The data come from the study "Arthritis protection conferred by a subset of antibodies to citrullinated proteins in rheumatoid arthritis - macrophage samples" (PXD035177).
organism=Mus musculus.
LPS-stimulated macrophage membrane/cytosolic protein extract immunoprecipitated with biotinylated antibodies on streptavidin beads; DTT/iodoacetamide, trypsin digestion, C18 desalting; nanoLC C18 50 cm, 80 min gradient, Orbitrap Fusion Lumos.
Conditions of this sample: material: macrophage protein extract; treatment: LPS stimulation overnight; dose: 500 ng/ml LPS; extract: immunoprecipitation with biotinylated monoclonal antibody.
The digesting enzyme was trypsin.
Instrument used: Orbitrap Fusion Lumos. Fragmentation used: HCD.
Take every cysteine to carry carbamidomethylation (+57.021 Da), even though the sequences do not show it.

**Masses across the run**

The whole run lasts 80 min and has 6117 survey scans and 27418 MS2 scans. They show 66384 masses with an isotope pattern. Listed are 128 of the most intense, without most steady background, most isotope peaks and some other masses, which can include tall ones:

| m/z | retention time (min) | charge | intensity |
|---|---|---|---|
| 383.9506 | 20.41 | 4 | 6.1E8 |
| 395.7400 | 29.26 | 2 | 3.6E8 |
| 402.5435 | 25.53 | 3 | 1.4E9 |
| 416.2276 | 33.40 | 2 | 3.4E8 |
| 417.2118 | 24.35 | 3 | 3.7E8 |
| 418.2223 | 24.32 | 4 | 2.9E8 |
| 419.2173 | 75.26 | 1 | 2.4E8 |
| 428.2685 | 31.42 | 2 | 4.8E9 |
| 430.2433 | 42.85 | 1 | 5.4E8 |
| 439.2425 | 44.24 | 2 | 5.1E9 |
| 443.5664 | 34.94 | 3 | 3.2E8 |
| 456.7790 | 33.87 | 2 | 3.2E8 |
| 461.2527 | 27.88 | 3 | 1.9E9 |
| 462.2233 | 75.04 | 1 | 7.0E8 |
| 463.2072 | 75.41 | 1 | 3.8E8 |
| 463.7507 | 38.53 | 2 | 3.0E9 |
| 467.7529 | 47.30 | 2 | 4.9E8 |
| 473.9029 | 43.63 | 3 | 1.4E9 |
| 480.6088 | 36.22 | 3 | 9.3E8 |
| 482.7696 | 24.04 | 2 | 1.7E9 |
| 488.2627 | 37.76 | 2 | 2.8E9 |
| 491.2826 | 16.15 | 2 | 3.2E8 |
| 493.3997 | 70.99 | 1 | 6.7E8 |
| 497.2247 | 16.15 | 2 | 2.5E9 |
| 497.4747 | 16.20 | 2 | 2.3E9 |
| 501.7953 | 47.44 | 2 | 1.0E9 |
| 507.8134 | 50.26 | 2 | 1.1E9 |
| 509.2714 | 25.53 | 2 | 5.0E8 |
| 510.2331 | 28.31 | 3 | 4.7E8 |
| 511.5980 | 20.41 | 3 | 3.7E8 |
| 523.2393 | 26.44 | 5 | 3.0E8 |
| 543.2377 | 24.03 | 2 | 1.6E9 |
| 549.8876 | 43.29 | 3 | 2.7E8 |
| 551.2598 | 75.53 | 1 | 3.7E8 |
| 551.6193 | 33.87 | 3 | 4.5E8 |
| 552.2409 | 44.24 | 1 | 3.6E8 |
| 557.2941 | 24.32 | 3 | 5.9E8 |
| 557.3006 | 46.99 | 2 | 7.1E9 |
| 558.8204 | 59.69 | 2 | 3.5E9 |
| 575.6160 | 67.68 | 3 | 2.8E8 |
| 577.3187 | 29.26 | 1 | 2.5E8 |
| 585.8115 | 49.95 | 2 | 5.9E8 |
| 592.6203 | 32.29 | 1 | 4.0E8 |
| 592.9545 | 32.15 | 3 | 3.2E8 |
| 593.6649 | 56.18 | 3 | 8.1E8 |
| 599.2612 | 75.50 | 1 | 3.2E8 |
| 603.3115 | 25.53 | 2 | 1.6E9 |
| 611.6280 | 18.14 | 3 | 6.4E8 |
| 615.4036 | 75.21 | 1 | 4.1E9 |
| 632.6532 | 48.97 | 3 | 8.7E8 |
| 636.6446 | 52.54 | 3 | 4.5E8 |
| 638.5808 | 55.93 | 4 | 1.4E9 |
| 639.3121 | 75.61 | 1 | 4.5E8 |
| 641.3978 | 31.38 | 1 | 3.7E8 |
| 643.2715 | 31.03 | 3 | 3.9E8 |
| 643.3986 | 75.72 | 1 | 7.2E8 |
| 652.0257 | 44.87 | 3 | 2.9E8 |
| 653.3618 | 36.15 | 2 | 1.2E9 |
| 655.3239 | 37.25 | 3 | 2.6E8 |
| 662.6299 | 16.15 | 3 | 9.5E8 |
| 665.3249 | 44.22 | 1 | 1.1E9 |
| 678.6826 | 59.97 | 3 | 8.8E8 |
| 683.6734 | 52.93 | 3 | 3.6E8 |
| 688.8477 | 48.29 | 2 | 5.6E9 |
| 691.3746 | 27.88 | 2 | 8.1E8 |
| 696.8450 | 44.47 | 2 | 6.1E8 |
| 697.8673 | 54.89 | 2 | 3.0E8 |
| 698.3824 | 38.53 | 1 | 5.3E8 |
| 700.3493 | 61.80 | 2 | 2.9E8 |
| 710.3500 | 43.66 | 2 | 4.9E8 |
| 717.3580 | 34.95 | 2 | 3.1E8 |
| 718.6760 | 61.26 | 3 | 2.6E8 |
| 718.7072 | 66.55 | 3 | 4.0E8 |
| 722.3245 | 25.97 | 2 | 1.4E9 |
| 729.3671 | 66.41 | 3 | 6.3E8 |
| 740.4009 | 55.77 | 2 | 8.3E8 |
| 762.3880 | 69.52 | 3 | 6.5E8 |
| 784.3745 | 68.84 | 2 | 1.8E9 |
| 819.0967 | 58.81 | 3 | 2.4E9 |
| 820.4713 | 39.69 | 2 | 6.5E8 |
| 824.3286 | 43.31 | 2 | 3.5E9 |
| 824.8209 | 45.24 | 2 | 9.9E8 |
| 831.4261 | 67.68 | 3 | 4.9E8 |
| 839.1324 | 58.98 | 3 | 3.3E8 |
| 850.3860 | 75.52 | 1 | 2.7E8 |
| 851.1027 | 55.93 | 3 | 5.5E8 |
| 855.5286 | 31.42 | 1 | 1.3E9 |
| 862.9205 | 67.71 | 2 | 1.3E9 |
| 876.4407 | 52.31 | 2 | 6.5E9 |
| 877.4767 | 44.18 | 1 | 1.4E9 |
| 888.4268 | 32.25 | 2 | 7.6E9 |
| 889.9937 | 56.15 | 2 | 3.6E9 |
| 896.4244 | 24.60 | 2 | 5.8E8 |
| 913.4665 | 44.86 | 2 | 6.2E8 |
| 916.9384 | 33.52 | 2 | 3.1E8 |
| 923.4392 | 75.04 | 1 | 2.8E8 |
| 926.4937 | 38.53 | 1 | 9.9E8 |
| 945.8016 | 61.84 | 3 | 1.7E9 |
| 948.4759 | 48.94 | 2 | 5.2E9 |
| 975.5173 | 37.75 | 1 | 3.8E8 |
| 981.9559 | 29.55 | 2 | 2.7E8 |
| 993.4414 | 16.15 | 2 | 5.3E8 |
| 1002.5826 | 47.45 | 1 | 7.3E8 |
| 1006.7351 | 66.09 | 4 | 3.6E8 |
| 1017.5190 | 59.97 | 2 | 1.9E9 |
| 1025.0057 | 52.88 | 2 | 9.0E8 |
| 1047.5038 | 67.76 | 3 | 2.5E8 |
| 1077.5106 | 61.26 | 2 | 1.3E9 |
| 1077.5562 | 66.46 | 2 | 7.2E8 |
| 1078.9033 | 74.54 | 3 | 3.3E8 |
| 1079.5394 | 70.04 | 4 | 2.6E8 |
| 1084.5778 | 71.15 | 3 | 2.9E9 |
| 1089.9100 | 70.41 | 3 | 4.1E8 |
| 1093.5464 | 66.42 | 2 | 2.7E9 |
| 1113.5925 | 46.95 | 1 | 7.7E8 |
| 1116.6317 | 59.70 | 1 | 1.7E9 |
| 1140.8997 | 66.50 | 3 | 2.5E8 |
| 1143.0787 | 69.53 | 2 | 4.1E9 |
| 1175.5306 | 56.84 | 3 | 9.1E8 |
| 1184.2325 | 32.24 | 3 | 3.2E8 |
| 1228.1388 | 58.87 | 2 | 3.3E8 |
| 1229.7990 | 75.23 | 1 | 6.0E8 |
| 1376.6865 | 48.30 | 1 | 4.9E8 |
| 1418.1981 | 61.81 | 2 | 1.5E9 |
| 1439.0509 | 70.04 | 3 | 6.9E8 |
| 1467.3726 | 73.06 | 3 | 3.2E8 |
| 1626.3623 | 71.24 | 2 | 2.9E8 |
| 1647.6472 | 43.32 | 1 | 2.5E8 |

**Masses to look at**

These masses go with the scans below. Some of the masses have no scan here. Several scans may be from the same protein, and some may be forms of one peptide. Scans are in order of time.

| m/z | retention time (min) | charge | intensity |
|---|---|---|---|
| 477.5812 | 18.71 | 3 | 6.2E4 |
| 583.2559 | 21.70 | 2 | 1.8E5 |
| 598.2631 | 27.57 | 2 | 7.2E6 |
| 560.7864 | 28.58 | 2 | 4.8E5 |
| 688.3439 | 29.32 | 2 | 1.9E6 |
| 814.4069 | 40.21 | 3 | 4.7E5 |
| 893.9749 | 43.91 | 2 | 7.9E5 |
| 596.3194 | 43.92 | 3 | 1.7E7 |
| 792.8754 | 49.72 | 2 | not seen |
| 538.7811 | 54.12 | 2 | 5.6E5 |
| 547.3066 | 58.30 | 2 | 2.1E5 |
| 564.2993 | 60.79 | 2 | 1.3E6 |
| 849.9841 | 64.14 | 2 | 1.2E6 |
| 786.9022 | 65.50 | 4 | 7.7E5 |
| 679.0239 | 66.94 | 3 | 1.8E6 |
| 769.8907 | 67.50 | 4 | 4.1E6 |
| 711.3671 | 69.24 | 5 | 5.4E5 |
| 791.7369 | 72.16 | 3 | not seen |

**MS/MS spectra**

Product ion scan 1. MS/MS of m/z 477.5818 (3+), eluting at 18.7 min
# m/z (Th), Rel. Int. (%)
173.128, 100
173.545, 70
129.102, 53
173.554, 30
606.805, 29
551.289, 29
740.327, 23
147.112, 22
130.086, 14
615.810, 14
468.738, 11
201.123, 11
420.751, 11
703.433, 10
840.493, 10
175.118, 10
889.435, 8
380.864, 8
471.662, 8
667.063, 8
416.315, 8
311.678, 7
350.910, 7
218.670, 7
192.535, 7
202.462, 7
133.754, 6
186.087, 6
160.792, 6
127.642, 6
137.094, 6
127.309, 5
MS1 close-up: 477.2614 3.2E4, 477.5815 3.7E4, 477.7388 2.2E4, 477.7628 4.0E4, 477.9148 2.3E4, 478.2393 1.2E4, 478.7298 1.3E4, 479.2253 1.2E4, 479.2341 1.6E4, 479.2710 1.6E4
Best match: SLETCHVESIKK, high, 90%
Ions assigned: 147.112 y1; 703.433 y6; 840.493 y7; 420.751 y7++; 551.289 y9++; 615.810 y10++; 201.123 b2; 129.102 y1-H2O; 130.086 y1-NH3; 606.805 y10-H2O++; 173.128 a2

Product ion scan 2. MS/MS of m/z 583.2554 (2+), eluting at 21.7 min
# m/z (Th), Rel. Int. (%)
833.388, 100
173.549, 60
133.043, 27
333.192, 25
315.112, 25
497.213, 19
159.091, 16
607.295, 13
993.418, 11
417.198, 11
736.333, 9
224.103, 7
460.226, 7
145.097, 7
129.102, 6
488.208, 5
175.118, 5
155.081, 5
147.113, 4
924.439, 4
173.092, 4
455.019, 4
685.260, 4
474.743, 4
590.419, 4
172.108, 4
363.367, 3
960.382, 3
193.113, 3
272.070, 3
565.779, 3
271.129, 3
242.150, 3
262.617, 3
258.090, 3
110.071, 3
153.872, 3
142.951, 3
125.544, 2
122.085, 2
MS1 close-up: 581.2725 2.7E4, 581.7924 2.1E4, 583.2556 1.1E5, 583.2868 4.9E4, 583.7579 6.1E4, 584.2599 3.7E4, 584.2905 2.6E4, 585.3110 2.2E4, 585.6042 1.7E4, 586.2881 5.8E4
Best match: ATCPEFNGNR, very high, 99%
Ions assigned: 175.118 y1; 460.226 y4; 607.295 y5; 736.333 y6; 833.388 y7; 417.198 y7++; 993.418 y8; 497.213 y8++; 173.092 b2; 488.208 y8-H2O++; 155.081 b2-H2O; 315.112 b3-H2O; 145.097 a2; 258.090 int CP; 133.043 immonium C(cam)

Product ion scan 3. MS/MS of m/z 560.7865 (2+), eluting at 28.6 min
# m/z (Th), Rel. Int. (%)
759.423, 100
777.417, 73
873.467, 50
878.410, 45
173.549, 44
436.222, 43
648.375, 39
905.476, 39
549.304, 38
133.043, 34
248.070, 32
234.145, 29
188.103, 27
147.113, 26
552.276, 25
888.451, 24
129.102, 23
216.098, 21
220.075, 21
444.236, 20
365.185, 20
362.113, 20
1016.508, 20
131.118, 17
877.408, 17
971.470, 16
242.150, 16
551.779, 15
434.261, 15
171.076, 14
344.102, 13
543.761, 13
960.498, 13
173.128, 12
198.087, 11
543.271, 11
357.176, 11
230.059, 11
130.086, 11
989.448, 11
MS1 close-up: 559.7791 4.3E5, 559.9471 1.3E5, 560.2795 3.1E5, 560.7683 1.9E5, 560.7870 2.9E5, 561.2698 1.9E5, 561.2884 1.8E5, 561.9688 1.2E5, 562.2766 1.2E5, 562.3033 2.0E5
Best match: NTQEVIAMSK, very high, 99%
Ions assigned: 147.113 y1; 234.145 y2; 365.185 y3; 436.222 y4; 549.304 y5; 648.375 y6; 777.417 y7; 905.476 y8; 216.098 b2; 129.102 y1-H2O; 130.086 y1-NH3; 888.451 y8-NH3; 444.236 y8-H2O++; 198.087 b2-H2O; 188.103 a2; 551.779 precursor-H2O++; 552.276 precursor-NH3++; 357.176 int QEV
Apparently also in the isolation window: CSNPLDTSVK, charge 2, m/z 560.77; its peaks: 248.070 b2; 362.113 b3; 434.261 y4; 759.423 y7; 873.467 y8; 960.498 y9

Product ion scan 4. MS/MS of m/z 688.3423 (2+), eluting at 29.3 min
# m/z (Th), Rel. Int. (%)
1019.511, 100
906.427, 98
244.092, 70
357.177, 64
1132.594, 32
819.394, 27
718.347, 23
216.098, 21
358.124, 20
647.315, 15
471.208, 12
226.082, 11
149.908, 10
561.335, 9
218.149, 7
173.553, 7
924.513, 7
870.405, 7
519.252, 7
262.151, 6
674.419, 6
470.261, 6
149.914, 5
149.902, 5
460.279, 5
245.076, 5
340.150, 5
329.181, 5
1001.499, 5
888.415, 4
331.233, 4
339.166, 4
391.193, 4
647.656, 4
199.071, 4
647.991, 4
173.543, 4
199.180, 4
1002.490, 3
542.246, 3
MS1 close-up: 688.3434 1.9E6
Best match: NEILSTAQQESR, very high, 99%
Ions assigned: 262.151 y2; 391.193 y3; 519.252 y4; 647.315 y5; 718.347 y6; 819.394 y7; 906.427 y8; 1019.511 y9; 1132.594 y10; 244.092 b2; 357.177 b3; 470.261 b4; 888.415 y8-H2O; 1001.499 y9-H2O; 1002.490 y9-NH3; 226.082 b2-H2O; 339.166 b3-H2O; 340.150 b3-NH3; 216.098 a2; 329.181 a3

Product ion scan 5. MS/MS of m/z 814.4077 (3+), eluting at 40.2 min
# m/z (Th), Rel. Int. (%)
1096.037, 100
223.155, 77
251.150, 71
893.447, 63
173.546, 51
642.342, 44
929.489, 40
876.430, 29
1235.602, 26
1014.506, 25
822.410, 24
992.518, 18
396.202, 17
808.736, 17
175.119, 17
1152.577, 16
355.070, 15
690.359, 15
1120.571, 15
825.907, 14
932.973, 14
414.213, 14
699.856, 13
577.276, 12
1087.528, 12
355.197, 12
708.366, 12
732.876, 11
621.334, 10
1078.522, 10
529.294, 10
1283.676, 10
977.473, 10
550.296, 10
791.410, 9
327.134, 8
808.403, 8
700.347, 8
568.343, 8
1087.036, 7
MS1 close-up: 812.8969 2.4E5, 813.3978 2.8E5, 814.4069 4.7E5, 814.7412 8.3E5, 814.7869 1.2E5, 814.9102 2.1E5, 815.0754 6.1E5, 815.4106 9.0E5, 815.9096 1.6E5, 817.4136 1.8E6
Best match: no peptide assigned

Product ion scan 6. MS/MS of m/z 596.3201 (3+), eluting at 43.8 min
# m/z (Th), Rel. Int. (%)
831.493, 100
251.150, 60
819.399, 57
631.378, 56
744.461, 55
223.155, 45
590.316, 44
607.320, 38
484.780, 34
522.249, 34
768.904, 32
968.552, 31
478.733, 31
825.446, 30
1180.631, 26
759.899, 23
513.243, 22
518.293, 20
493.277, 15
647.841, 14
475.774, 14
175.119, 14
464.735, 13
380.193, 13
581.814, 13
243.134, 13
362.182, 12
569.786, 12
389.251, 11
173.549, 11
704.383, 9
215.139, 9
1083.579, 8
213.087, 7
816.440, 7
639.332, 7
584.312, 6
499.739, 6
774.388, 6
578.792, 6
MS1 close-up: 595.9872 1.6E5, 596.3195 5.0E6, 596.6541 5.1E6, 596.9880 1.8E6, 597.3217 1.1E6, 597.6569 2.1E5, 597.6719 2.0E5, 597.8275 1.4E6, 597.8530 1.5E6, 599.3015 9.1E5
Best match: HLEINPDHSIIETLR, very high, 99%
Ions assigned: 175.119 y1; 389.251 y3; 518.293 y4; 631.378 y5; 744.461 y6; 831.493 y7; 968.552 y8; 484.780 y8++; 1083.579 y9; 1180.631 y10; 647.841 y11++; 768.904 y13++; 825.446 y14++; 251.150 b2; 380.193 b3; 493.277 b4; 607.320 b5; 819.399 b7; 478.733 b8++; 522.249 b9++; 578.792 b10++; 475.774 y8-H2O++; 581.814 y10-H2O++; 639.332 y11-NH3++; 759.899 y13-H2O++; 816.440 y14-H2O++; 362.182 b3-H2O; 513.243 b9-H2O++; 569.786 b10-H2O++; 223.155 a2; 590.316 precursor-H2O+++; 213.087 int PD; 215.139 int TL; 243.134 int LE

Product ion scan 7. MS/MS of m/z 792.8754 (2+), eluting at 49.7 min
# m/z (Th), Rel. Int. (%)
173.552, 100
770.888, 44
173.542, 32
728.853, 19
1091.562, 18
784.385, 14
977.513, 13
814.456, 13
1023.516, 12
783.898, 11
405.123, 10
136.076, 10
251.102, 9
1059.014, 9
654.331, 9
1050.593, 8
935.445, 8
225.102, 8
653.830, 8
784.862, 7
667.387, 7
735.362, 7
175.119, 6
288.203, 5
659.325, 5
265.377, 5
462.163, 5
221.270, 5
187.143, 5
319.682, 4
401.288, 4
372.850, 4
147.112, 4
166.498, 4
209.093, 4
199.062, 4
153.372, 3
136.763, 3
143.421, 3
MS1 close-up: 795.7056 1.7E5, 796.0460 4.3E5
Best match: DYSQNYFHEILR, very high, 99%
Ions assigned: 175.119 y1; 288.203 y2; 401.288 y3; 667.387 y5; 814.456 y6; 977.513 y7; 1091.562 y8; 653.830 y10++; 735.362 y11++; 251.102 a2; 136.076 immonium Y; 654.331 y10++ iso1

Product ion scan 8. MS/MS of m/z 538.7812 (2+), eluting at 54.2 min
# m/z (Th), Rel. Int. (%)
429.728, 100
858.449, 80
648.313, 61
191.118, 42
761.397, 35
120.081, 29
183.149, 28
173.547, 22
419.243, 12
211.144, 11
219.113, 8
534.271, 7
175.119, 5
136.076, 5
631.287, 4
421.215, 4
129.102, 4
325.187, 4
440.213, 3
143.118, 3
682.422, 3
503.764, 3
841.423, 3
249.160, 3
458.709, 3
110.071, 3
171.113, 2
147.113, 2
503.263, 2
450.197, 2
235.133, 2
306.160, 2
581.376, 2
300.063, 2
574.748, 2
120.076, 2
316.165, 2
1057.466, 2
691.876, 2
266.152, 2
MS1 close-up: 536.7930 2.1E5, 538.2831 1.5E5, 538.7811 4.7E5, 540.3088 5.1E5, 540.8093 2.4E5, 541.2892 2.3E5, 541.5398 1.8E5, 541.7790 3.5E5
Best match: AFPLNDLMR, very high, 99%
Ions assigned: 175.119 y1; 306.160 y2; 419.243 y3; 534.271 y4; 648.313 y5; 761.397 y6; 858.449 y7; 429.728 y7++; 503.263 y8++; 219.113 b2; 316.165 b3; 631.287 y5-NH3; 841.423 y7-NH3; 421.215 y7-NH3++; 191.118 a2; 183.149 int PL-CO; 211.144 int PL; 325.187 int PLN; 440.213 int PLND; 120.081 immonium F; 503.764 y8++ iso1

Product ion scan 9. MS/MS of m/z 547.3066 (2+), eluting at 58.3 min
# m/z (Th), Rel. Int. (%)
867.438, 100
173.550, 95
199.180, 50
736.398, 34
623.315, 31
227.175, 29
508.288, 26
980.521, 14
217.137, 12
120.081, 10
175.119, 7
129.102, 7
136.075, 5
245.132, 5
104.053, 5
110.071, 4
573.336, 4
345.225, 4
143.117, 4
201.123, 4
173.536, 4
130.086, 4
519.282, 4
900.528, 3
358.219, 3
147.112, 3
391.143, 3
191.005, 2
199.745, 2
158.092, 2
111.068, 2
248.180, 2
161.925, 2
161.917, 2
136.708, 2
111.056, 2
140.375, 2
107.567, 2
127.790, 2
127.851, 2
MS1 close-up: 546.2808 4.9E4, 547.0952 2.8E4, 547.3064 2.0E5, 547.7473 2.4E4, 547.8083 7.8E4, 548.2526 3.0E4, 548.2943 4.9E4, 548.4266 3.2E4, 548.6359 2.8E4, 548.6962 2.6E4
Best match: LLMLDYGLR, very high, 99%
Ions assigned: 175.119 y1; 345.225 y3; 508.288 y4; 623.315 y5; 736.398 y6; 867.438 y7; 980.521 y8; 227.175 b2; 358.219 b3; 158.092 y1-NH3; 199.180 a2; 217.137 int LM-CO; 245.132 int LM; 104.053 immonium M; 136.075 immonium Y

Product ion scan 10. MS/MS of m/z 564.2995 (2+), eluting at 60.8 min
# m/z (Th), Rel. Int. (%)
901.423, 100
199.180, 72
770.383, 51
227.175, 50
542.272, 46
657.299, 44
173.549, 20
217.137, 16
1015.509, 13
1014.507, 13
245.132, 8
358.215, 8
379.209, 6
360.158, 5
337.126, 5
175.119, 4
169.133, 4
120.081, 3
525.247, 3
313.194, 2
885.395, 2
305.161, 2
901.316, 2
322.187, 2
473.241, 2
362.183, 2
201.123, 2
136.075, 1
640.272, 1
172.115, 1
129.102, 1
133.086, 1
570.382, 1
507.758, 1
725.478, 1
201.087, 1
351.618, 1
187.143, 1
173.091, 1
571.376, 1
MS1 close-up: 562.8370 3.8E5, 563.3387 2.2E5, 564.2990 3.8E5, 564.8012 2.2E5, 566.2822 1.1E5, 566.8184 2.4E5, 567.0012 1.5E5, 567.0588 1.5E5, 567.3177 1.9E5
Best match: LLMLDYGFR, very high, 99%
Ions assigned: 175.119 y1; 322.187 y2; 379.209 y3; 542.272 y4; 657.299 y5; 770.383 y6; 901.423 y7; 1014.507 y8; 507.758 y8++; 227.175 b2; 358.215 b3; 305.161 y2-NH3; 362.183 y3-NH3; 525.247 y4-NH3; 640.272 y5-NH3; 199.180 a2; 217.137 int LM-CO; 245.132 int LM; 360.158 int MLD; 473.241 int LMLD; 120.081 immonium F; 136.075 immonium Y; 1015.509 y8 iso1

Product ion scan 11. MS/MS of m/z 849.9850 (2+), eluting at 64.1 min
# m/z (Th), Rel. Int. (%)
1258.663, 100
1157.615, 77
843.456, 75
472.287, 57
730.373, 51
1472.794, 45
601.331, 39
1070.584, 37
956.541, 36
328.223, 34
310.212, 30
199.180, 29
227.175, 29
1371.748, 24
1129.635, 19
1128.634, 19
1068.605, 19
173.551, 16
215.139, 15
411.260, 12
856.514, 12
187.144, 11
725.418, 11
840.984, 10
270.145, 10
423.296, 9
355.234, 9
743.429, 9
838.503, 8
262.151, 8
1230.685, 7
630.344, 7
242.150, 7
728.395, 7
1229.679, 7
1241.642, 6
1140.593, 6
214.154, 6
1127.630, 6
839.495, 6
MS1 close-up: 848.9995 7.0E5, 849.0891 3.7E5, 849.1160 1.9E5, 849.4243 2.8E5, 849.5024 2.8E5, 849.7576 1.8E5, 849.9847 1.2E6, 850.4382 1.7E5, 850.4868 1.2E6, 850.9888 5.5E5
Best match: ILTLTSNLLEEPLSR, very high, 99%
Ions assigned: 262.151 y2; 472.287 y4; 601.331 y5; 730.373 y6; 843.456 y7; 956.541 y8; 1070.584 y9; 1157.615 y10; 1258.663 y11; 1371.748 y12; 1472.794 y13; 227.175 b2; 328.223 b3; 743.429 b7; 856.514 b8; 1140.593 y10-NH3; 1241.642 y11-NH3; 728.395 y13-NH3++; 310.212 b3-H2O; 423.296 b4-H2O; 725.418 b7-H2O; 838.503 b8-H2O; 839.495 b8-NH3; 199.180 a2; 840.984 precursor-H2O++; 187.144 int LT-CO; 215.139 int LT

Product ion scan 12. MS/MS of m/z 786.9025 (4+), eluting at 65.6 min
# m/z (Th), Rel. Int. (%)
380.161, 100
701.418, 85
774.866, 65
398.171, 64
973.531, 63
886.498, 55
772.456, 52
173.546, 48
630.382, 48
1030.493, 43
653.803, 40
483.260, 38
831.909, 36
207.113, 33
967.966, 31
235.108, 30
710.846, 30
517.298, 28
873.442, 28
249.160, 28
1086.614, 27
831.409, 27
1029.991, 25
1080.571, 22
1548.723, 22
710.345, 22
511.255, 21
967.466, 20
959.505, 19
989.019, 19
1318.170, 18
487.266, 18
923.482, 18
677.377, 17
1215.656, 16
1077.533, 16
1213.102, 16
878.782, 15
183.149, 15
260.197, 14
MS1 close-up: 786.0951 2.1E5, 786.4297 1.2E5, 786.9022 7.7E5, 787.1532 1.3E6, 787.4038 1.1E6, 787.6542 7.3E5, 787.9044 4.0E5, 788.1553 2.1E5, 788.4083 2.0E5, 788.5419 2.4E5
Best match: FSYIPLATCHFHINDLELSNAALQELK, high, 90%
Ions assigned: 260.197 y2; 517.298 y4; 630.382 y5; 701.418 y6; 772.456 y7; 886.498 y8; 973.531 y9; 487.266 y9++; 1086.614 y10; 1215.656 y11; 878.782 y23+++; 235.108 b2; 398.171 b3; 511.255 b4; 1029.991 b17++; 380.161 b3-H2O; 1077.533 b18-H2O++; 207.113 a2; 483.260 a4; 1030.493 b17++ iso1

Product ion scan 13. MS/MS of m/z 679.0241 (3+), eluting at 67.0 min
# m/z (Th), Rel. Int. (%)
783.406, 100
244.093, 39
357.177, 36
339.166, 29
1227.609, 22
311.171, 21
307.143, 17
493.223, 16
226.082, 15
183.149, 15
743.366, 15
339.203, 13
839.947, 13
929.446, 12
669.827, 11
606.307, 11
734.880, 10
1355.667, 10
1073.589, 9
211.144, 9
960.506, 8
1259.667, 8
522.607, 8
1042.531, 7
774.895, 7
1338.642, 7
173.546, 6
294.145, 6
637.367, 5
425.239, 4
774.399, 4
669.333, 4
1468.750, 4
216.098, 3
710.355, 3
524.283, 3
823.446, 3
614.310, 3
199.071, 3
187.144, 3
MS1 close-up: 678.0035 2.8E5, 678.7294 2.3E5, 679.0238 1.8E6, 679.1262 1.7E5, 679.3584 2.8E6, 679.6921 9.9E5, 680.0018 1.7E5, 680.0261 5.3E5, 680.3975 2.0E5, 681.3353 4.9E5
Best match: ENLLPLQGQLWHLWCK, very high, 99%
Ions assigned: 307.143 y2; 493.223 y3; 606.307 y4; 743.366 y5; 929.446 y6; 1042.531 y7; 1227.609 y9; 614.310 y9++; 1355.667 y10; 1468.750 y11; 734.880 y11++; 783.406 y12++; 839.947 y13++; 244.093 b2; 357.177 b3; 1338.642 y10-NH3; 669.827 y10-NH3++; 774.895 y12-NH3++; 226.082 b2-H2O; 339.166 b3-H2O; 216.098 a2; 183.149 int LP-CO; 211.144 int LP; 339.203 int PLQ; 524.283 int PLQGQ; 637.367 int PLQGQL

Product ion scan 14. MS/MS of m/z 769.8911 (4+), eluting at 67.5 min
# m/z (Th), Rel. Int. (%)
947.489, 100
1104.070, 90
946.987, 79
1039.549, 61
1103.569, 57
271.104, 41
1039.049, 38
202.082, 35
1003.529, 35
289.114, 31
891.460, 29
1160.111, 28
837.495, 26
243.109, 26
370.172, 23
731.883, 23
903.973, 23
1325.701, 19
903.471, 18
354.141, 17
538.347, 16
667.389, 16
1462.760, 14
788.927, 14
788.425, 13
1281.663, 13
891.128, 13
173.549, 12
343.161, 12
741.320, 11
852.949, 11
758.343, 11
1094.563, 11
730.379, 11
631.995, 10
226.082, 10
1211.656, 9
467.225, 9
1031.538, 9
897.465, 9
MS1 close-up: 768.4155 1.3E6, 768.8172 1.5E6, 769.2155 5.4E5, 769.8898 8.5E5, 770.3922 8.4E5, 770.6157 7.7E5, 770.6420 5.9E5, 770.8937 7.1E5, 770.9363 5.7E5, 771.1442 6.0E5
Best match: SNSVQNQIEAISTEIHNCTLGIEHLLR, very high, 99%
Ions assigned: 538.347 y4; 667.389 y5; 837.495 y7; 1211.656 y10; 1325.701 y11; 1462.760 y12; 731.883 y12++; 788.425 y13++; 852.949 y14++; 903.471 y15++; 946.987 y16++; 1003.529 y17++; 1039.049 y18++; 1103.569 y19++; 1160.111 y20++; 202.082 b2; 289.114 b3; 758.343 b7; 1094.563 y19-H2O++; 271.104 b3-H2O; 370.172 b4-H2O; 741.320 b7-NH3; 243.109 int QN; 788.927 y13++ iso1; 903.973 y15++ iso1; 947.489 y16++ iso1; 1039.549 y18++ iso1; 1104.070 y19++ iso1

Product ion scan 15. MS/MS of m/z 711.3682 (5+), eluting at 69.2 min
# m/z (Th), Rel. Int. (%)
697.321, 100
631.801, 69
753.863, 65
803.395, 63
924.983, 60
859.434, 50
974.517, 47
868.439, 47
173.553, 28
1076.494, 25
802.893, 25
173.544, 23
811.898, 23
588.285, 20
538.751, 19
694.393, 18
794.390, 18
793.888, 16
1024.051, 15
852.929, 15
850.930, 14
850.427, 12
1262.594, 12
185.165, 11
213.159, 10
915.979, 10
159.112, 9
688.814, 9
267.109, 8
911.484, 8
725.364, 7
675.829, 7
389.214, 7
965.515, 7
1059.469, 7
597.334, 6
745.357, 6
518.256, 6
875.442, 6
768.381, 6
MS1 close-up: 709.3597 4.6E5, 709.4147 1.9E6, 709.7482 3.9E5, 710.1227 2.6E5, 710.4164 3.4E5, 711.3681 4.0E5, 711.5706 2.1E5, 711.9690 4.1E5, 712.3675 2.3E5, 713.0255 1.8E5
Best match: EHTQQLSFLQHVSSIIVVLMSVSDNNKENQK, high, 90%
Ions assigned: 389.214 y3; 518.256 y4; 1076.494 y9; 538.751 y9++; 588.285 y10++; 1262.594 y11; 631.801 y11++; 697.321 y12++; 753.863 y13++; 803.395 y14++; 852.929 y15++; 267.109 b2; 768.381 b13++; 811.898 b14++; 868.439 b15++; 924.983 b16++; 974.517 b17++; 1024.051 b18++; 1059.469 y9-NH3; 688.814 y12-NH3++; 745.357 y13-NH3++; 794.390 y14-H2O++; 802.893 b14-H2O++; 859.434 b15-H2O++; 915.979 b16-H2O++; 965.515 b17-H2O++; 185.165 int IV-CO; 213.159 int IV

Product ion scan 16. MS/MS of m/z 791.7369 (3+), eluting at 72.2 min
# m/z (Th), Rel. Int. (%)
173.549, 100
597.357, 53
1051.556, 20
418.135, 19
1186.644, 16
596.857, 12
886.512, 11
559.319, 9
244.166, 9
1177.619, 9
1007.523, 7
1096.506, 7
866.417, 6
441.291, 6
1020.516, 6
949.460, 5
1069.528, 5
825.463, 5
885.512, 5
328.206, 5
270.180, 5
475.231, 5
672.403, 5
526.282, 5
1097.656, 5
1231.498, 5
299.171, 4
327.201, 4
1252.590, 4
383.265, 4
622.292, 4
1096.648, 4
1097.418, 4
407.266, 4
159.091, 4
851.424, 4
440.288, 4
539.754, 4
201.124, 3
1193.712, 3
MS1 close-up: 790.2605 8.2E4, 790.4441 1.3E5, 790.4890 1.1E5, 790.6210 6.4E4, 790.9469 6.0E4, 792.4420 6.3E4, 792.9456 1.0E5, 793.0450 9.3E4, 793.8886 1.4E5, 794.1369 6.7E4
Best match: HNLQEMLTEVGLSVDYWLPK with an M+1 precursor, high, 90%
Ions assigned: 244.166 y2; 1007.523 y8; 1177.619 y10; 622.292 b5; 866.417 b7; 1096.506 b9; 1252.590 b11; 949.460 b8-H2O; 475.231 b8-H2O++; 539.754 b9-H2O++; 159.091 immonium W

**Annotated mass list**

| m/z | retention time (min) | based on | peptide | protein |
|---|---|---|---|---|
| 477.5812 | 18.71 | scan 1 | SLETCHVESIKK | Gvin1 |
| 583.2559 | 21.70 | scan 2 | ATCPEFNGNR | Gvin1 |
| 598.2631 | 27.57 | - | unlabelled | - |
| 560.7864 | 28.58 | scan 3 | NTQEVIAMSK | Gvin1 |
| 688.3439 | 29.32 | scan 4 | NEILSTAQQESR | Gvin1 |
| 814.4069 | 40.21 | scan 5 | unlabelled | - |
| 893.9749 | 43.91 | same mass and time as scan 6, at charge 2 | HLEINPDHSIIETLR | Hsp90aa1 |
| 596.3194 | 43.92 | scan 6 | HLEINPDHSIIETLR | Hsp90aa1 |
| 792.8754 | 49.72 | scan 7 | DYSQNYFHEILR | Gvin1 |
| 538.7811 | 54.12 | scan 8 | AFPLNDLMR | Gvin1 |
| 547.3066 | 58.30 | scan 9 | LLMLDYGLR | a variant or close relative of Gvin1 |
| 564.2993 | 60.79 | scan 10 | LLMLDYGFR | Gvin1 |
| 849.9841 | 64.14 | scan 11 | ILTLTSNLLEEPLSR | Gvin1 |
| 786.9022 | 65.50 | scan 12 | FSYIPLATCHFHINDLELSNAALQELK | Gvin1 |
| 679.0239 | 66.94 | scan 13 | ENLLPLQGQLWHLWCK | Gvin1 |
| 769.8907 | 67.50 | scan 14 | SNSVQNQIEAISTEIHNCTLGIEHLLR | Gvin1 |
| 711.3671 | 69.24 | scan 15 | EHTQQLSFLQHVSSIIVVLMSVSDNNKENQK | Gvin1 |
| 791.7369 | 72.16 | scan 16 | HNLQEMLTEVGLSVDYWLPK with an M+1 precursor | Gvin1 |

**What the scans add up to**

- Scans 1, 2, 3, 4, 7, 8, 9, 10, 11, 12, 13, 14, 15 and 16: 14 peptides of Interferon-induced very large GTPase 1 (Gvin1, Q80SU7) or of its close relatives.